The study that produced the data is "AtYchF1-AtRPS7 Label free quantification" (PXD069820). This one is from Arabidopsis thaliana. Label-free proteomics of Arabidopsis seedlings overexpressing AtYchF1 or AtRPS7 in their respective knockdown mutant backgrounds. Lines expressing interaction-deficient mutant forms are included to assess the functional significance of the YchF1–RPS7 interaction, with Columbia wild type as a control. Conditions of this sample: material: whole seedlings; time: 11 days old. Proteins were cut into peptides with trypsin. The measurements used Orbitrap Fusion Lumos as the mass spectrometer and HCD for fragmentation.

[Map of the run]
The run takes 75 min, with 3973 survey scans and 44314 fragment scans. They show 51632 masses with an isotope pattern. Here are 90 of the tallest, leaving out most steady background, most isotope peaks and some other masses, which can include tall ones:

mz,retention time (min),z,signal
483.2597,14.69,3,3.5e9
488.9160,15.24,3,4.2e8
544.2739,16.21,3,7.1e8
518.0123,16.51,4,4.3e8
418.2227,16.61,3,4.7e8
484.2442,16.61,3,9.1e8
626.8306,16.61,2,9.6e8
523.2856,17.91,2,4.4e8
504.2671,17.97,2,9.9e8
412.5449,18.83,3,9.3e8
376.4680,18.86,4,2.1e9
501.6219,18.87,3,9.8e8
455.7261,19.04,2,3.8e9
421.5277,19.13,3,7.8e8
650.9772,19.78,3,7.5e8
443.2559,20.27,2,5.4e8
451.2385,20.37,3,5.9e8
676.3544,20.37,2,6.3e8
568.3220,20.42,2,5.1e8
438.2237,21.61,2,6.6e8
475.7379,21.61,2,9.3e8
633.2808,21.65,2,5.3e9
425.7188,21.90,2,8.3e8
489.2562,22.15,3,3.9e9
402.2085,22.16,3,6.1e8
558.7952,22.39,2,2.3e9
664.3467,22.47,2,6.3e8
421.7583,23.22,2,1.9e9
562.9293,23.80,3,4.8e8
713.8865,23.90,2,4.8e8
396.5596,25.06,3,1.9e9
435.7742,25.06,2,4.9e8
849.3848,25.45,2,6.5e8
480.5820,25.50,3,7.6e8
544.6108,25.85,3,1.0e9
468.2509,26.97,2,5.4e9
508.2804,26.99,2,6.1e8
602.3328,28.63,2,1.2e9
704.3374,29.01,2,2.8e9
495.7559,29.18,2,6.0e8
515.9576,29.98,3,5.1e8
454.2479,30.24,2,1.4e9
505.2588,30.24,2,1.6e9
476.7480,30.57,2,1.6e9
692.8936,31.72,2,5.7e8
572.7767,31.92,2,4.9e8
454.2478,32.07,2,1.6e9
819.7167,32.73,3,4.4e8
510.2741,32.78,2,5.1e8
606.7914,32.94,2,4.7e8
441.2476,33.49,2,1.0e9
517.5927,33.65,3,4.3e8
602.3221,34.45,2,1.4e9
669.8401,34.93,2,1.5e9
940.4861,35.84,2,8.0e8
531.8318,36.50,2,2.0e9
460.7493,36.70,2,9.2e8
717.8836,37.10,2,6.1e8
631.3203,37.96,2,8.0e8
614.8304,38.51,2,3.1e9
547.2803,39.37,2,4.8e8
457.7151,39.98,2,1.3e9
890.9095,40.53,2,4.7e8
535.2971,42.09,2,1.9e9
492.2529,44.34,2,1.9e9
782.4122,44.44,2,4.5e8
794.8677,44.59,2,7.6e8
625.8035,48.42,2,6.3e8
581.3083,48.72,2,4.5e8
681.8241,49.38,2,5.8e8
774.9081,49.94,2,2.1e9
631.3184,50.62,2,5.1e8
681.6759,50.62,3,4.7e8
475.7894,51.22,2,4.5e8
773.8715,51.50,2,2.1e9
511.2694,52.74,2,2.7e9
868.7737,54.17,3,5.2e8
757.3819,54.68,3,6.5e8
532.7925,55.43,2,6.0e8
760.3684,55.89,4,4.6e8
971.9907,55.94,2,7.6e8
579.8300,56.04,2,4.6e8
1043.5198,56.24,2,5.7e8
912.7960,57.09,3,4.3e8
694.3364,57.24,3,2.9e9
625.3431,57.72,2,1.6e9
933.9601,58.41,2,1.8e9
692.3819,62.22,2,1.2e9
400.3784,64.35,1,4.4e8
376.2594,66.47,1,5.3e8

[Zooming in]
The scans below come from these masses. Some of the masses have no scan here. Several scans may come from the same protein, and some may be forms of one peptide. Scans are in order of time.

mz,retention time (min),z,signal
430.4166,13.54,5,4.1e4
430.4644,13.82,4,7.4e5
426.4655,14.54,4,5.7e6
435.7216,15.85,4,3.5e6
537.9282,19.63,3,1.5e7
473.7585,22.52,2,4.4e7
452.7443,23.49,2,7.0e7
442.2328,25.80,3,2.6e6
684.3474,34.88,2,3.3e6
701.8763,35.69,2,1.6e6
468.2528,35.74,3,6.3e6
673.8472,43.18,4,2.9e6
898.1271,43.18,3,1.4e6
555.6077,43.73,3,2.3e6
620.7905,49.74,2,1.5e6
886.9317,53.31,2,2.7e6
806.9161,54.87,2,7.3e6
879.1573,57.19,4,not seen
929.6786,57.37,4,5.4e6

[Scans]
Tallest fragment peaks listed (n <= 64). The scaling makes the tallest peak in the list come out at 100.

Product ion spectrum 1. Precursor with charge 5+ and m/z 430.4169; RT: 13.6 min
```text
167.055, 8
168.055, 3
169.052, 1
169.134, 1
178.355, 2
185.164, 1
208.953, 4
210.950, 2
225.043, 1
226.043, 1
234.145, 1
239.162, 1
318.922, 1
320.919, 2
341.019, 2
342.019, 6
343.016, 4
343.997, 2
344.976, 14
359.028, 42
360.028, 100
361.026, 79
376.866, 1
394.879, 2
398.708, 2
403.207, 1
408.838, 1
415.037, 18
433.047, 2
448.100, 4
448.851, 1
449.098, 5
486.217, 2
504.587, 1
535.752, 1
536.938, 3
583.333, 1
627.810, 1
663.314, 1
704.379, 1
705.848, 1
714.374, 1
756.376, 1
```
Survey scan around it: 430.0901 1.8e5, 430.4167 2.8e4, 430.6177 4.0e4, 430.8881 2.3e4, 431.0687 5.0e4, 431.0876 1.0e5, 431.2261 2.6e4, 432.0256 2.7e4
Interpretation: ASADKFHHM(ox)FAGKPHHVSK
ID confidence: 60%
Lower-ranked matches: none
From: MLP-like protein 28 (MLP28, Q9SSK9), if the peptide is right
Fragment annotation: y13-NH3(2+) = 756.376; y6 = 704.379; y2 = 234.145

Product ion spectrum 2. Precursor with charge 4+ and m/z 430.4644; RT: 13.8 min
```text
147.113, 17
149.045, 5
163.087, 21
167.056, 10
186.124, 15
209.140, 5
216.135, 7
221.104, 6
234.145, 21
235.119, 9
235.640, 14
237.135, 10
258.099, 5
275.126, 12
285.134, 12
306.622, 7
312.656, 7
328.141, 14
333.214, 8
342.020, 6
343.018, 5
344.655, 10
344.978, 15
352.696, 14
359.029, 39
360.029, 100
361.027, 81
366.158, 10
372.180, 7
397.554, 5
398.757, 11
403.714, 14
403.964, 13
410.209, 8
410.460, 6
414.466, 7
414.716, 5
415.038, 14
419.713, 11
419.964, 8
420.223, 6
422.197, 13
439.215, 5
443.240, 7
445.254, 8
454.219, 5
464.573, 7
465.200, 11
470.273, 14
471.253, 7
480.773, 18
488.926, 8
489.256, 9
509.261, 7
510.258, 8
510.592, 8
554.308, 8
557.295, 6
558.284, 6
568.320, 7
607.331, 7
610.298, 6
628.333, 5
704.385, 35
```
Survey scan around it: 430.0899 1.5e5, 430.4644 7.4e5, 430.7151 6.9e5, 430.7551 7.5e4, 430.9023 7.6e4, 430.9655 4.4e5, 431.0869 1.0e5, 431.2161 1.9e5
Interpretation: (carb)-FHHM(ox)FAGKPHHVSK
ID confidence: 80%
Lower-ranked matches: none
From: MLP-like protein 28 (MLP28, Q9SSK9) (or a close relative), if the peptide is right
Fragment annotation: y6 = 704.385; a1 = 163.087; y2 = 234.145; y9(2+) = 480.773; y1 = 147.113; y6(2+) = 352.696; y4 = 470.273; b2 = 328.141; y4(2+) = 235.640; b3 = 465.200; y3 = 333.214; y13(3+) iso1 = 510.592; y8(2+) = 445.254; y13(3+) = 510.258; y10(2+) = 554.308; b4(2+) = 306.622; y12(3+) = 464.573; prec-CH4SO(4+) = 414.466; PHH internal = 372.180; y5 = 607.331; y2-H2O = 216.135; prec-CH4SO(4+) iso1 = 414.716

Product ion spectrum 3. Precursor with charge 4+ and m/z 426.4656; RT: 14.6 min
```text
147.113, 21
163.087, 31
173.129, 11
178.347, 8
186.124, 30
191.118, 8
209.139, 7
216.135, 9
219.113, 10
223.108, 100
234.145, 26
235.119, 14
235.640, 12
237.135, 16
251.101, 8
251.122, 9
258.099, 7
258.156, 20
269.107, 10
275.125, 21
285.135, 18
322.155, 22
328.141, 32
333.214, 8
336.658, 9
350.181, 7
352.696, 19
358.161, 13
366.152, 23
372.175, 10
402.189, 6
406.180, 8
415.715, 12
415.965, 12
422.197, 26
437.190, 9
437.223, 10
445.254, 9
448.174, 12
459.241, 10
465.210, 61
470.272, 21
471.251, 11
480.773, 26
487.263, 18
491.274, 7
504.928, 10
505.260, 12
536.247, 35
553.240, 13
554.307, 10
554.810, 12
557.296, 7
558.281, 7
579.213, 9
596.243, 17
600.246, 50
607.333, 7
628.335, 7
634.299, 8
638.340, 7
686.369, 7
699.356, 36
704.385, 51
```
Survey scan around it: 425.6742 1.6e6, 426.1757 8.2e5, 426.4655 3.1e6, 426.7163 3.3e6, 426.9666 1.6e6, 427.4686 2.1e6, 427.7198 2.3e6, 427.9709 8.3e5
Interpretation: (carb)-FHHMFAGKPHHVSK
ID confidence: 60%
Lower-ranked matches: none
From: MLP-like protein 28 (MLP28, Q9SSK9) (or a close relative), if the peptide is right
Fragment annotation: y6 = 704.385; b2 = 328.141; a1 = 163.087; y2 = 234.145; y9(2+) = 480.773; y1 = 147.113; y4 = 470.272; y6(2+) = 352.696; b4 = 596.243; y4(2+) = 235.640; y13(3+) iso1 = 505.260; y10(2+) iso1 = 554.810; y13(3+) = 504.928; y10(2+) = 554.307; PHH internal = 372.175; y12(3+) = 459.241; y2-H2O = 216.135; y8(2+) = 445.254; y3 = 333.214; y5 = 607.333; PHHVS internal = 558.281; y6-H2O = 686.369

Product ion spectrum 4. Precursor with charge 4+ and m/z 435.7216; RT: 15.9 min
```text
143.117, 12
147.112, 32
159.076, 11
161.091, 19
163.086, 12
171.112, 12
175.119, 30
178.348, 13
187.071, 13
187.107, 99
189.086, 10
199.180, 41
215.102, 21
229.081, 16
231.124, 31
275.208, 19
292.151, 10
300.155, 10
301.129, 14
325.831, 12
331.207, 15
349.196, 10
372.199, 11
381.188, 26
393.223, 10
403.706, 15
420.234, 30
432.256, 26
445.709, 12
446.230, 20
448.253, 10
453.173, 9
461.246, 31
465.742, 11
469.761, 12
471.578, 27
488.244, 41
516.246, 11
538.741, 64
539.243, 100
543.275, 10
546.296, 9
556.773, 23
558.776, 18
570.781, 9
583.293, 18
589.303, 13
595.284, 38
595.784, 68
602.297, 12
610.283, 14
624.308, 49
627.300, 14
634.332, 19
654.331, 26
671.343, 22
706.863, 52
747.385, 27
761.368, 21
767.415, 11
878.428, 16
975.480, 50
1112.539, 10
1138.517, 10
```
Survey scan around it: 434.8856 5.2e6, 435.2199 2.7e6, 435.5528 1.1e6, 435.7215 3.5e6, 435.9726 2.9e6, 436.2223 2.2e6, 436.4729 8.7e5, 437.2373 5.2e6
Interpretation: (ac)-ADVATKHPMEDEVKK
ID confidence: 99%
Lower-ranked matches: none
From: MLP-like protein 28 (MLP28, Q9SSK9)
Fragment annotation: y12(2+) = 706.863; y8 = 975.480; y8(2+) = 488.244; y1 = 147.112; y6 = 747.385; y12(3+) = 471.578; y9(2+) = 556.773; y11(2+) = 671.343; y2 = 275.208; y7 = 878.428; b2 = 229.081; y8(3+) = 325.831; a3 = 300.155; y9 = 1112.539

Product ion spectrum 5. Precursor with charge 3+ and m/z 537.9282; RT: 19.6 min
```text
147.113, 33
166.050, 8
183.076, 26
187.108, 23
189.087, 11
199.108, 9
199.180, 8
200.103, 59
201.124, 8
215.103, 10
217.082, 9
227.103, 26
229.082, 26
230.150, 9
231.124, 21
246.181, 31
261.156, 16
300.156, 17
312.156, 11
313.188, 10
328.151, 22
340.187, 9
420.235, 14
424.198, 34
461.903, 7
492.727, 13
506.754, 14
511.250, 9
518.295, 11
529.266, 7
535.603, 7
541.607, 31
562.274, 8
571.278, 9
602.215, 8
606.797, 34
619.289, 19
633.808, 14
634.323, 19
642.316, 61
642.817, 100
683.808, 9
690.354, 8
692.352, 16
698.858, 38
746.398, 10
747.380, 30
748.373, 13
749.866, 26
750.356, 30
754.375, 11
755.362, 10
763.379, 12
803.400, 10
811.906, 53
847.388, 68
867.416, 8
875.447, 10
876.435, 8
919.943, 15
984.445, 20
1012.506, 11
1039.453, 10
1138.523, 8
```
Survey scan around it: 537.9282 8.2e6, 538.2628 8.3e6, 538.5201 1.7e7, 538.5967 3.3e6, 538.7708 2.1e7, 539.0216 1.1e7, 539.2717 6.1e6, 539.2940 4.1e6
Relative to scan 4, this peptide measures about 128.09 Da lighter. Shared peaks include that scan's b2 and y1. Moved by the same mass, divided by the ion's charge: scan 4's y6 to 619.289 (y5 here), y8 to 847.388 (y7 here), y8(2+) to 424.198 (y7(2+) here), y9 to 984.445 (y8 here), y9(2+) to 492.727 (y8(2+) here).
Interpretation: (ac)-ADVATKHPMEDEVK
ID confidence: 99%
Lower-ranked matches: none
From: MLP-like protein 28 (MLP28, Q9SSK9)
Fragment annotation: y11(2+) = 642.817; y7 = 847.388; y7(2+) = 424.198; y1 = 147.113; y2 = 246.181; b7-H2O = 747.380; y13(2+) = 749.866; b2 = 229.082; b3 = 328.151; y8 = 984.445; y5 = 619.289; a3 = 300.156; y12(2+) = 692.352; y11-H2O(2+) = 633.808; y8(2+) = 492.727; b12(2+) = 683.808; PMEDE internal = 602.215; y12(3+) = 461.903
Further peaks fit a co-eluting peptide: AQISEPELAAEHEEVKENK/4 at m/z 538.52, with b2 = 200.103; y2 = 261.156; b3 = 313.188; y4 = 518.295; b5 = 529.266; b7 = 755.362; y7 = 875.447; y8 = 1012.506

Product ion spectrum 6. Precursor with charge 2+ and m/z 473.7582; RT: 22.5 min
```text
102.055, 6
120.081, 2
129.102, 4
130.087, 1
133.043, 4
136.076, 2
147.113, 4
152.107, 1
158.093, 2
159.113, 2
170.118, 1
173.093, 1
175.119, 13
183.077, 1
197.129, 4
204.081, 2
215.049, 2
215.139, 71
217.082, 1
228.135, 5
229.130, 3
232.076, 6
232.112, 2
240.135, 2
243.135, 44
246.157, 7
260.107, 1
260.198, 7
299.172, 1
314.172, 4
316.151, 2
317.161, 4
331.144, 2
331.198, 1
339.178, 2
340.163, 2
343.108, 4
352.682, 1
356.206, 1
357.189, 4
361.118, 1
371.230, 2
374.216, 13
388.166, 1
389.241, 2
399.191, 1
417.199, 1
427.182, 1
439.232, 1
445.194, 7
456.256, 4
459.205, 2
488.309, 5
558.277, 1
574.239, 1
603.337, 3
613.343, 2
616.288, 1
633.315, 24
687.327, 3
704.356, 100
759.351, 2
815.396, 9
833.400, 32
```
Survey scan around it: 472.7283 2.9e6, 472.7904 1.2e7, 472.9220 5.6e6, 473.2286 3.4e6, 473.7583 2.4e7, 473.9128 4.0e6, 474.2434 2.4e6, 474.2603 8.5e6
Interpretation: LETDVEIK
ID confidence: 99%
Lower-ranked matches: none
From: MLP-like protein 28 (MLP28, Q9SSK9)
Fragment annotation: a2 = 215.139; b2 = 243.135; y2 = 260.198; ETDV internal = 445.194; imm. E = 102.055; y4 = 488.309; y1-H2O = 129.102; y1 = 147.113; b6 = 687.327; y5 = 603.337; y3 = 389.241; TDV internal = 316.151; y3-H2O = 371.230; b4 = 459.205; b5 = 558.277; y1-NH3 = 130.087

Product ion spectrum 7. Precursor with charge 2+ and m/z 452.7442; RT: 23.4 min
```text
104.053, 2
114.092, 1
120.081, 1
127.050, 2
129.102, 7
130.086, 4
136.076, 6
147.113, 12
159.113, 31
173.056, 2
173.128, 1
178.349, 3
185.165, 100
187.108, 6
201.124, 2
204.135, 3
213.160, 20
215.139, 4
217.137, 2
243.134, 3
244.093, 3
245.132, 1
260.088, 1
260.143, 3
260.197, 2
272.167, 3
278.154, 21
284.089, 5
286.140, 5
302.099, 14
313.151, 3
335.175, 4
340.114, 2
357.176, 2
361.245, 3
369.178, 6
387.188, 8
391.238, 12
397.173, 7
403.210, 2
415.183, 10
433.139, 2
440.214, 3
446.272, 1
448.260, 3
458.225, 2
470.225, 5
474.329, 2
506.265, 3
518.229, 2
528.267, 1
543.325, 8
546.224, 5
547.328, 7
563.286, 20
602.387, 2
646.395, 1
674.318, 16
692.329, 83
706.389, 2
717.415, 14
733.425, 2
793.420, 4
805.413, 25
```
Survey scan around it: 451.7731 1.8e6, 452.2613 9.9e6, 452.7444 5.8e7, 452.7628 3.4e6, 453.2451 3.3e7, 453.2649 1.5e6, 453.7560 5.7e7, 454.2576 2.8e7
Interpretation: VIEGDLMK
ID confidence: 95%
Lower-ranked matches: VLEGDLMK - 5%
From: MLP-like protein 28 (MLP28, Q9SSK9) (or a close relative)
Fragment annotation (best match): a2 = 185.165; y6 = 692.329; y7 = 805.413; y2 = 278.154; y5 = 563.286; b2 = 213.160; y6-H2O = 674.318; EGD internal = 302.099; y1 = 147.113; y3 = 391.238; IEGD internal = 415.183; y1-H2O = 129.102; EGD-H2O internal = 284.089; GDL internal = 286.140; IE-CO internal = 215.139; y1-NH3 = 130.086; IE internal = 243.134; y2-H2O = 260.143; y4 = 506.265; y7(2+) = 403.210; imm. M = 104.053; LM-CO internal = 217.137; LM internal = 245.132
Further peaks fit a co-eluting peptide: GDSVVLMGK/2 at m/z 453.24, with b2 = 173.056; y2 = 204.135; b3 = 260.088; y3 = 335.175; y4 = 448.260; b5 = 458.225; y5 = 547.328; y6 = 646.395; y7 = 733.425

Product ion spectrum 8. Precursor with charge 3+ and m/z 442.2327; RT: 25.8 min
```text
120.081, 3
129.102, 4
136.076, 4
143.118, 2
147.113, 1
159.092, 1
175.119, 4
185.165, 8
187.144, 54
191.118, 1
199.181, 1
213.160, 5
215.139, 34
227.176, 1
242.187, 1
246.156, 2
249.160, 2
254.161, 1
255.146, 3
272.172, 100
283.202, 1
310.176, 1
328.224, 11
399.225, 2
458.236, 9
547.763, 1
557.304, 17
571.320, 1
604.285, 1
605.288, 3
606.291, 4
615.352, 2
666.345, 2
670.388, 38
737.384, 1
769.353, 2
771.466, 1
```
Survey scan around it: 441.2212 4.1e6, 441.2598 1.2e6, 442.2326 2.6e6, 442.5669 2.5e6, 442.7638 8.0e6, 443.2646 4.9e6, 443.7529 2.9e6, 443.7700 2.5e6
Interpretation: VIEGDLMKEYK
ID confidence: 85%
Lower-ranked matches: none
From: MLP-like protein 28 (MLP28, Q9SSK9) (or a close relative)
Fragment annotation: a2 = 185.165; b2 = 213.160; y1-H2O = 129.102; imm. Y = 136.076; b4 = 399.225; y1 = 147.113; y2 = 310.176; y9-H2O(2+) = 547.763
Further peaks fit a co-eluting peptide: TLLVADPR/2 at m/z 442.76, with y1 = 175.119; b2 = 215.139; y2 = 272.172; b3 = 328.224; y4 = 458.236; y5 = 557.304; y6 = 670.388

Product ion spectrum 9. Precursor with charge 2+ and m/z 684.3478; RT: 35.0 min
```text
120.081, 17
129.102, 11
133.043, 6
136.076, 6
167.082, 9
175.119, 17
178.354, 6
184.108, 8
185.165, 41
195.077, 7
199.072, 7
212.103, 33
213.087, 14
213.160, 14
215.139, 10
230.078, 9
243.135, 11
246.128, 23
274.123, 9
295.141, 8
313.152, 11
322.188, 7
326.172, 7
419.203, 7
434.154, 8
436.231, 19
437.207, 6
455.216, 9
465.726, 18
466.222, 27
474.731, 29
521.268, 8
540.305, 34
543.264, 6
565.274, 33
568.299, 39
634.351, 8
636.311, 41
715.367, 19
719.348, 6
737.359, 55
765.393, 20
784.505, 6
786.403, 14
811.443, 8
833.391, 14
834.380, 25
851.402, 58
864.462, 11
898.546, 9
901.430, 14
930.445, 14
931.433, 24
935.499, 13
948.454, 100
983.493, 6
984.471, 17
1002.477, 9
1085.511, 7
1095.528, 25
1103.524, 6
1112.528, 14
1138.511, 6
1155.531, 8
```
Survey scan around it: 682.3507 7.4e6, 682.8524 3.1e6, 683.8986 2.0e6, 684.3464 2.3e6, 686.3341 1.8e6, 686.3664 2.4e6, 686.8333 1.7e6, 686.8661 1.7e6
Interpretation: no reliable match

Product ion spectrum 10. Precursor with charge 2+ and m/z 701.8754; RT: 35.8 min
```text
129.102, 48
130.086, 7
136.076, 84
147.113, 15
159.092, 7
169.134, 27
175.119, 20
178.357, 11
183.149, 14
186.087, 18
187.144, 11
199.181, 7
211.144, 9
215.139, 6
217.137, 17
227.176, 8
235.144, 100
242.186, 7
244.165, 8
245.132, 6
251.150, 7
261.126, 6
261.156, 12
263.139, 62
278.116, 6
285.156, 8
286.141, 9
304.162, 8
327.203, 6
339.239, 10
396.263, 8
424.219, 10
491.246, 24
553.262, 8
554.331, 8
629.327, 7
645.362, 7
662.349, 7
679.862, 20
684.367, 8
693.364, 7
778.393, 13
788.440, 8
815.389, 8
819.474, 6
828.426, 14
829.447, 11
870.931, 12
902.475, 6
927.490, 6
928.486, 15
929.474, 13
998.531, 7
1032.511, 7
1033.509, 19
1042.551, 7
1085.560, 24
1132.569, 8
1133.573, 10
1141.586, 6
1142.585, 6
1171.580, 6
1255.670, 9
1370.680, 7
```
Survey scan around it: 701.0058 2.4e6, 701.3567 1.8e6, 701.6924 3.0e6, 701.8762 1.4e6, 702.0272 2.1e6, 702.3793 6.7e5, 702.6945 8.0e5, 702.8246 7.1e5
Interpretation: TIRDEGIGSLWR
ID confidence: 90%
Lower-ranked matches: none
From: ADP,ATP carrier protein 2, mitochondrial (AAC2, P40941)
Fragment annotation: y1 = 175.119; b9 = 929.474; a2 = 187.144; y7 = 788.440; prec-NH3(2+) = 693.364; imm. W = 159.092; b10 = 1042.551; y9 = 1032.511; b2 = 215.139; y10-NH3 = 1171.580
Further peaks fit a co-eluting peptide: VYVGQGQDGISAVKFEYNK/3 at m/z 701.36, with y1 = 147.113; y2 = 261.156; b2 = 263.139; y3 = 424.219; y4 = 553.262; y6 = 828.426; y7 = 927.490; y8 = 998.531; y9 = 1085.560; y11 = 1255.670

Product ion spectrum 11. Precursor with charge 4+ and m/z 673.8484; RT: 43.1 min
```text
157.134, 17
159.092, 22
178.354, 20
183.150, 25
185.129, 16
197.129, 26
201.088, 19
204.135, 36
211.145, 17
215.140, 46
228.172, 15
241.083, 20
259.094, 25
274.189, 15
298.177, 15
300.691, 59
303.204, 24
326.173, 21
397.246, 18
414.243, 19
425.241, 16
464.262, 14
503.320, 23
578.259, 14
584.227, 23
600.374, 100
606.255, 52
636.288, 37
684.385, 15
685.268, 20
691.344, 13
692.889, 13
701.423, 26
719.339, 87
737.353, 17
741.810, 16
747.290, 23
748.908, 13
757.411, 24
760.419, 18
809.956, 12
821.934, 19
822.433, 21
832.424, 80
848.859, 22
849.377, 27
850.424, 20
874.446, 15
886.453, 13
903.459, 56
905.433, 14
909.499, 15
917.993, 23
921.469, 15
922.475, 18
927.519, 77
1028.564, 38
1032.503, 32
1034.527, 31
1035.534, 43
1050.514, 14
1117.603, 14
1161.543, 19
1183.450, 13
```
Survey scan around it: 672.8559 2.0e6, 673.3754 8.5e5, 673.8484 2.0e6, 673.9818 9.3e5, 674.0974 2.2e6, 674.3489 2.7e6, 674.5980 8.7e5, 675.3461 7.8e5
Interpretation: EIDEHLLAEEEEVKTPETPSLVGK
ID confidence: 99%
Lower-ranked matches: none
From: MLP-like protein 28 (MLP28, Q9SSK9)
Fragment annotation: y6 = 600.374; b6-H2O = 719.339; b7-H2O = 832.424; y9 = 927.519; y6(2+) = 300.691; b8-H2O = 903.459; b5-H2O = 606.255; a2 = 215.140; y10 = 1028.564; y2 = 204.135; b9-H2O = 1032.503; y7 = 701.423; EE internal = 259.094; y3 = 303.204; y14(2+) = 757.411; y5 = 503.320; y15(2+) iso1 = 822.433; EE-H2O internal = 241.083; y15(2+) = 821.934; AE internal = 201.088; b10-H2O = 1161.543; PSLV internal = 397.246; LA-CO internal = 157.134; b6 = 737.353; LA internal = 185.129; y9-H2O = 909.499; VK internal = 228.172; PSL internal = 298.177; b8 = 921.469; b9 = 1050.514; y9(2+) = 464.262; y16(2+) = 886.453; y13(2+) = 692.889

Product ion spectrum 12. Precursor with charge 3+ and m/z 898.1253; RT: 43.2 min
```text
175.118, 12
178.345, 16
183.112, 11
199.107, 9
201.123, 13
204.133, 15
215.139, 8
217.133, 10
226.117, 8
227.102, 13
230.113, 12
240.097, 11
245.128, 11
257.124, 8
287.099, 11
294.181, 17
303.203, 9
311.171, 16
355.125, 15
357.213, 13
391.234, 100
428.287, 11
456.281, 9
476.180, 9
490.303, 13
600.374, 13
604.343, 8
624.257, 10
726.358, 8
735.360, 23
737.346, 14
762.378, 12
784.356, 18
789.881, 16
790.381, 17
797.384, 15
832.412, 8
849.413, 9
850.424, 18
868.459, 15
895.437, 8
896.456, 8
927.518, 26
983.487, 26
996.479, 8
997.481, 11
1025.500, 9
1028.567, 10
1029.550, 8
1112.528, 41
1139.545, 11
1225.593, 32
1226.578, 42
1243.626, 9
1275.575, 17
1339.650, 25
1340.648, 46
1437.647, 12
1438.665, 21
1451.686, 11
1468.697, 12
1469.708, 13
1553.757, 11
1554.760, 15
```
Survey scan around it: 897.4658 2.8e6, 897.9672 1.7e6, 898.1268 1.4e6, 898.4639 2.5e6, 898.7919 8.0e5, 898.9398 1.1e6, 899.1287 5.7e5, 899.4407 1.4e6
The same neutral mass as scan 11, in a different charge state and at about the same time. The peaks in common include scan 11's b6, y2, y3, y6, y9 and y10.
Interpretation: EIDEHLLAEEEEVKTPETPSLVGK
ID confidence: 90%
Lower-ranked matches: none
From: MLP-like protein 28 (MLP28, Q9SSK9)
Fragment annotation: y9 = 927.518; b7 = 850.424; y2 = 204.133; b6 = 737.346; y6 = 600.374; b12 = 1437.647; b5 = 624.257; y10 = 1028.567; y3 = 303.203; a2 = 215.139; b7-H2O = 832.412; b17(2+) = 996.479

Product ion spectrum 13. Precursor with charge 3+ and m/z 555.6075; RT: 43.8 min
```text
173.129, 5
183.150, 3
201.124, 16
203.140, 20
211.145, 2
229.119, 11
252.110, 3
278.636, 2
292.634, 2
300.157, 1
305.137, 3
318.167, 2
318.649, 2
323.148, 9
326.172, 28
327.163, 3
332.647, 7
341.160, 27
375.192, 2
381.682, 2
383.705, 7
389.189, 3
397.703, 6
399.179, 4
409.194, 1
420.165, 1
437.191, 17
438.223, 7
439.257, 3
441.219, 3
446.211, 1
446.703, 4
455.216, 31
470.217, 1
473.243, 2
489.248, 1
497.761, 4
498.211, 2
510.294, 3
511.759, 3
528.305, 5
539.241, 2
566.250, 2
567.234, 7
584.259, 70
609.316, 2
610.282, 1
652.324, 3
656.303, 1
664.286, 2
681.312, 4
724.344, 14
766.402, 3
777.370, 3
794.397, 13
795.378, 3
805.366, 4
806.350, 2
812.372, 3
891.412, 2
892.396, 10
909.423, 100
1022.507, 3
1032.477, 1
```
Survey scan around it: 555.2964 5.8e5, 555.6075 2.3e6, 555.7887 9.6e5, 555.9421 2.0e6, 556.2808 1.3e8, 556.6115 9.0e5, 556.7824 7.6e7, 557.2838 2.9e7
Interpretation: SIVFWNYVHDGEAK
ID confidence: 35%
Lower-ranked matches: none
From: MLP-like protein 28 (MLP28, Q9SSK9) (or a close relative), if the peptide is right
Fragment annotation: b2 = 201.124; b12(2+) = 724.344; a2 = 173.129; y9 = 1032.477; y6 = 656.303

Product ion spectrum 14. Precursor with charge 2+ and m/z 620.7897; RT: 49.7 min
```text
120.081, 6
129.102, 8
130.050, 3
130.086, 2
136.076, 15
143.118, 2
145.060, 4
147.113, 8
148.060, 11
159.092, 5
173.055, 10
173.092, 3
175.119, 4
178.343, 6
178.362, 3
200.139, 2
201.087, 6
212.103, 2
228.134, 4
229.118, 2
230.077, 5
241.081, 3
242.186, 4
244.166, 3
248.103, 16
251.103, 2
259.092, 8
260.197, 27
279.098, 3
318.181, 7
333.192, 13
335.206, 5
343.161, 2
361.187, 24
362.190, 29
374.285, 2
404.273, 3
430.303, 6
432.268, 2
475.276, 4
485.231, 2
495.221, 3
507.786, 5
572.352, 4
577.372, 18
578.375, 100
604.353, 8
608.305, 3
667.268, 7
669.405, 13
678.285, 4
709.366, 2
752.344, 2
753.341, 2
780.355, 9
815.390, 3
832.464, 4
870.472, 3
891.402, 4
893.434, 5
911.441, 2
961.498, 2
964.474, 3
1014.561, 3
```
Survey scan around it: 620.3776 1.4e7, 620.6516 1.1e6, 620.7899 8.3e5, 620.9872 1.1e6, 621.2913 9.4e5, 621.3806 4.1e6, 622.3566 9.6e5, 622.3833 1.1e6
Interpretation: (carb)-EIDEHLLAEE
ID confidence: 40%
Lower-ranked matches: none
From: MLP-like protein 28 (MLP28, Q9SSK9) (or a close relative), if the peptide is right
Fragment annotation: y1 = 148.060; b1 = 173.055; b6 = 780.355; y2-H2O = 259.092; b5 = 667.268; b7 = 893.434; a1 = 145.060; b8 = 964.474; y1-H2O = 130.050

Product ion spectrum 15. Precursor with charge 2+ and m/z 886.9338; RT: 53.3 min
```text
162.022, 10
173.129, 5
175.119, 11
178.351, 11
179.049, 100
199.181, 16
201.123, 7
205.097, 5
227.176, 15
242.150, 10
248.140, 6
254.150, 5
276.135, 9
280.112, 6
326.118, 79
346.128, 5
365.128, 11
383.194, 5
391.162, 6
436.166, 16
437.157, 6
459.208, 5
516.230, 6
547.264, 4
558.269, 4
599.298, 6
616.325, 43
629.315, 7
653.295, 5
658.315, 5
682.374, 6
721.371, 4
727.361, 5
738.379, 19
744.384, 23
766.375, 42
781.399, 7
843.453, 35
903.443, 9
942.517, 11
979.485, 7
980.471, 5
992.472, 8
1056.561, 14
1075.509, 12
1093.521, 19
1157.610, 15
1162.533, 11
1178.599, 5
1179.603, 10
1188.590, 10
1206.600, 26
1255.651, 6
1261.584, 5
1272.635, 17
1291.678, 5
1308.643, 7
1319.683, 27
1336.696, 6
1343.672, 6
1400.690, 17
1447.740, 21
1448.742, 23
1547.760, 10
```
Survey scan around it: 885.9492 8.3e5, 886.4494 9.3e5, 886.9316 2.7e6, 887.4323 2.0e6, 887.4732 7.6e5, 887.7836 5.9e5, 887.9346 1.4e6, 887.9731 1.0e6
Interpretation: ISEEVAHPETLLQFC(cam)
ID confidence: 99%
Lower-ranked matches: none
From: MLP-like protein 28 (MLP28, Q9SSK9) (or a close relative)
Fragment annotation: y1 = 179.049; y2 = 326.118; b7 = 766.375; b12 = 1319.683; b11 = 1206.600; b13 iso1 = 1448.742; b13 = 1447.740; b10 = 1093.521; a7 = 738.379; LL-CO internal = 199.181; y3-H2O = 436.166; LL internal = 227.176; b10-H2O = 1075.509; LQ internal = 242.150; b11-H2O = 1188.590; QF internal = 276.135; b9 = 992.472; b6 = 629.315; y6 = 781.399; b2 = 201.123; PETLLQ internal = 682.374; y10-H2O(2+) = 599.298; QF-CO internal = 248.140; a11 = 1178.599; a2 = 173.129; SEE internal = 346.128; b4 = 459.208; b10(2+) = 547.264

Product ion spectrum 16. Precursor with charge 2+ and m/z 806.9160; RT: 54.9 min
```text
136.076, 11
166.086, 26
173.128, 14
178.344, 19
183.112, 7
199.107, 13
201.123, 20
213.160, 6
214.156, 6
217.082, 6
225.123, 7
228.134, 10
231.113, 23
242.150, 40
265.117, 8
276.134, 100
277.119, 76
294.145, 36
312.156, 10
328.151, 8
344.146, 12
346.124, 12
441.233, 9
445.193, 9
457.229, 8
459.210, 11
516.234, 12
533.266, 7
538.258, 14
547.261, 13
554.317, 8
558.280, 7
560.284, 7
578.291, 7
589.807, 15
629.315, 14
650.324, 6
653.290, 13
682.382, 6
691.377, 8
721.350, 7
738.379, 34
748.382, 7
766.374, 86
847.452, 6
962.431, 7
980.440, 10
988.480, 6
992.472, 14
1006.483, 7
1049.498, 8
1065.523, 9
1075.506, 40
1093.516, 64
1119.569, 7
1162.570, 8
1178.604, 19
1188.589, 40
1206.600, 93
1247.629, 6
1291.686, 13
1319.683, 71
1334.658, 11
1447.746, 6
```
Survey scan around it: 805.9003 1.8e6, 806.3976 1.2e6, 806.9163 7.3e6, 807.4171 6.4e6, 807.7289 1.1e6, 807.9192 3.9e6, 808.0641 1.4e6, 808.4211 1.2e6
Compared with scan 15, this peptide measures about 160.04 Da lighter. Shared peaks include that scan's b6, b7, b9, b10, b10(2+), b11, b12 and b13. Moved by the same mass: that scan's y2 to 166.086 (y1 here).
Interpretation: ISEEVAHPETLLQF
ID confidence: 99%
Lower-ranked matches: none
From: MLP-like protein 28 (MLP28, Q9SSK9) (or a close relative)
Fragment annotation: y2-H2O = 276.134; b11 = 1206.600; b7 = 766.374; y2-NH3 = 277.119; b12 = 1319.683; b10 = 1093.516; LQ internal = 242.150; b10-H2O = 1075.506; b11-H2O = 1188.589; y2 = 294.145; a7 = 738.379; y1 = 166.086; b2 = 201.123; a11 = 1178.604; b9 = 992.472; a2 = 173.128; b10-H2O(2+) = 538.258; b6 = 629.315; b10(2+) = 547.261; a12 = 1291.686; SEE internal = 346.124; b4 = 459.210; b3-H2O = 312.156; a10 = 1065.523; SEEV internal = 445.193; PETL internal = 441.233; PETLL internal = 554.317; PET internal = 328.151; b2-H2O = 183.112; b5 = 558.280; PETLLQ internal = 682.382; LQ-CO internal = 214.156; SE internal = 217.082; b13 = 1447.746; y7 = 847.452

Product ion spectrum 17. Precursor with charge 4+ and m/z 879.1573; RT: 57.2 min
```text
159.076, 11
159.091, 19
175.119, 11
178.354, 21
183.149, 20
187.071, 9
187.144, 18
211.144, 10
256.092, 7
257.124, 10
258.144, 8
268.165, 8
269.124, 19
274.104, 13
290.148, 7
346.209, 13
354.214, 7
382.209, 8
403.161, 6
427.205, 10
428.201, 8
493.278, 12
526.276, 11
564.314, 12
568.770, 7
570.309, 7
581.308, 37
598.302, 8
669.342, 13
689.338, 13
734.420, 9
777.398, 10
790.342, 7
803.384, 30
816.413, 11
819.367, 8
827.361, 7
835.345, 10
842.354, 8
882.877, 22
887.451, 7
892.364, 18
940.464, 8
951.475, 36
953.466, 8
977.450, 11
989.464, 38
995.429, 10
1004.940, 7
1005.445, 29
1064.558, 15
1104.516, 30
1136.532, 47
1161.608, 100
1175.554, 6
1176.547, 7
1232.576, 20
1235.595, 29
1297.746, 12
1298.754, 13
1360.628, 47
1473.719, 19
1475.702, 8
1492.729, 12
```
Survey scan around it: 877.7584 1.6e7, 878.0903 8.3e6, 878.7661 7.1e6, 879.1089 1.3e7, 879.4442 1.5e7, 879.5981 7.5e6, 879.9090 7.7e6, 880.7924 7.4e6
Interpretation: ASPGNIQGC(cam)DLHEGDWGQVGSIVFWNYVHDR
ID confidence: 90%
Lower-ranked matches: none
From: MLP-like protein 28 (MLP28, Q9SSK9)
Fragment annotation: y8 = 1136.532; y7 = 989.464; y6 = 803.384; y9 = 1235.595; imm. W = 159.091; PGN internal = 269.124; y5 = 689.338; y12 = 1492.729; y1 = 175.119; b2 = 159.076; y4 = 526.276; y3 = 427.205; y12-NH3 = 1475.702; GSI internal = 258.144; PGNI internal = 382.209; y8(2+) = 568.770; y2 = 290.148

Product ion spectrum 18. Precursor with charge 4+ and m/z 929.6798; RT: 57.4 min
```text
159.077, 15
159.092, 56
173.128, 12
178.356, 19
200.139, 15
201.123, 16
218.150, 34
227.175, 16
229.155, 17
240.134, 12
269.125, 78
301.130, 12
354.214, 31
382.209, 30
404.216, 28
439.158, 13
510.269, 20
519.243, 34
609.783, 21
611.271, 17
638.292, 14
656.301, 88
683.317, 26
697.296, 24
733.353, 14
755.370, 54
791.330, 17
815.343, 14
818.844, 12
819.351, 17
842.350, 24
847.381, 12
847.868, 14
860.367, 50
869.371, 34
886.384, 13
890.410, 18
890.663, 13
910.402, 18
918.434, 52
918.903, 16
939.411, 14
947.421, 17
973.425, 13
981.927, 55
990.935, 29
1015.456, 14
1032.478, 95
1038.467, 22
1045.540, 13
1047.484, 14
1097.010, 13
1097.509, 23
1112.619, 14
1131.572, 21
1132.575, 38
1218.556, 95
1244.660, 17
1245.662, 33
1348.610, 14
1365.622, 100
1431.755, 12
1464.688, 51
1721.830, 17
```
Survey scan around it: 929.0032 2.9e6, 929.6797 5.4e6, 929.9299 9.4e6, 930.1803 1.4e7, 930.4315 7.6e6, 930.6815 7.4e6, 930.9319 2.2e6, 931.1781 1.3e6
Interpretation: ASPGNIQGC(cam)DLHEGDWGTVGSIVFWNYVHDGEAK
ID confidence: 90%
Lower-ranked matches: none
From: MLP-like protein 28 (MLP28, Q9SSK9)
Fragment annotation: y11 = 1365.622; y9 = 1032.478; y10 = 1218.556; y6 = 656.301; PGN internal = 269.125; imm. W = 159.092; y7 = 755.370; y8 = 918.434; y12 = 1464.688; b16-H2O(2+) = 860.367; y5 = 519.243; y2 = 218.150; b16(2+) = 869.371; PGNI internal = 382.209; y4 = 404.216; y11(2+) = 683.317; y10(2+) = 609.783; PGNIQ internal = 510.269; y15 = 1721.830; y2-NH3 = 201.123; y2-H2O = 200.139; b2 = 159.077; y9-NH3 = 1015.456; y11-NH3 = 1348.610; y6-H2O = 638.292; HEGD internal = 439.158; WN internal = 301.130

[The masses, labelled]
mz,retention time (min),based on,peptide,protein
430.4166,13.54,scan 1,ASADKFHHM(ox)FAGKPHHVSK (uncertain),"MLP28, if the peptide is right"
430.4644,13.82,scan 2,(carb)-FHHM(ox)FAGKPHHVSK (uncertain),"MLP28 (or a close relative), if the peptide is right"
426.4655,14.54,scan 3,(carb)-FHHMFAGKPHHVSK (uncertain),"MLP28 (or a close relative), if the peptide is right"
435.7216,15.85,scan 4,(ac)-ADVATKHPMEDEVKK,MLP28
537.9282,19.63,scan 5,(ac)-ADVATKHPMEDEVK,MLP28
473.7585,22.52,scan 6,LETDVEIK,MLP28
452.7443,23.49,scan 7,VIEGDLMK,MLP28 (or a close relative)
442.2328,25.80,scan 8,VIEGDLMKEYK,MLP28 (or a close relative)
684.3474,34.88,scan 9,unassigned,-
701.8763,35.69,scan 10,TIRDEGIGSLWR,AAC2
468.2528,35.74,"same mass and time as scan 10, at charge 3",TIRDEGIGSLWR,AAC2
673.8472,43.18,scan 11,EIDEHLLAEEEEVKTPETPSLVGK,MLP28
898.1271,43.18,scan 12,EIDEHLLAEEEEVKTPETPSLVGK,MLP28
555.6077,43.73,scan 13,SIVFWNYVHDGEAK (only a guess),"MLP28 (or a close relative), if the peptide is right"
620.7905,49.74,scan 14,(carb)-EIDEHLLAEE (only a guess),"MLP28 (or a close relative), if the peptide is right"
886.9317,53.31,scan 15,ISEEVAHPETLLQFC(cam),MLP28 (or a close relative)
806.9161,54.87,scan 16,ISEEVAHPETLLQF,MLP28 (or a close relative)
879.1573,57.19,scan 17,ASPGNIQGC(cam)DLHEGDWGQVGSIVFWNYVHDR,MLP28
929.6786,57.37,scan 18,ASPGNIQGC(cam)DLHEGDWGTVGSIVFWNYVHDGEAK,MLP28

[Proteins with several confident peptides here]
- Scans 4, 5, 6, 7, 8, 11, 12, 15, 16, 17 and 18: 10 peptides of MLP-like protein 28 (MLP28, Q9SSK9). These scans cover residues 2-16, 26-33, 53-86, 106-116, 144-158, 164-187 and 215-245 of its 335 residues. 4 of the peptides could also come from a close relative. Scans 1, 2, 3, 13 and 14 may belong here too.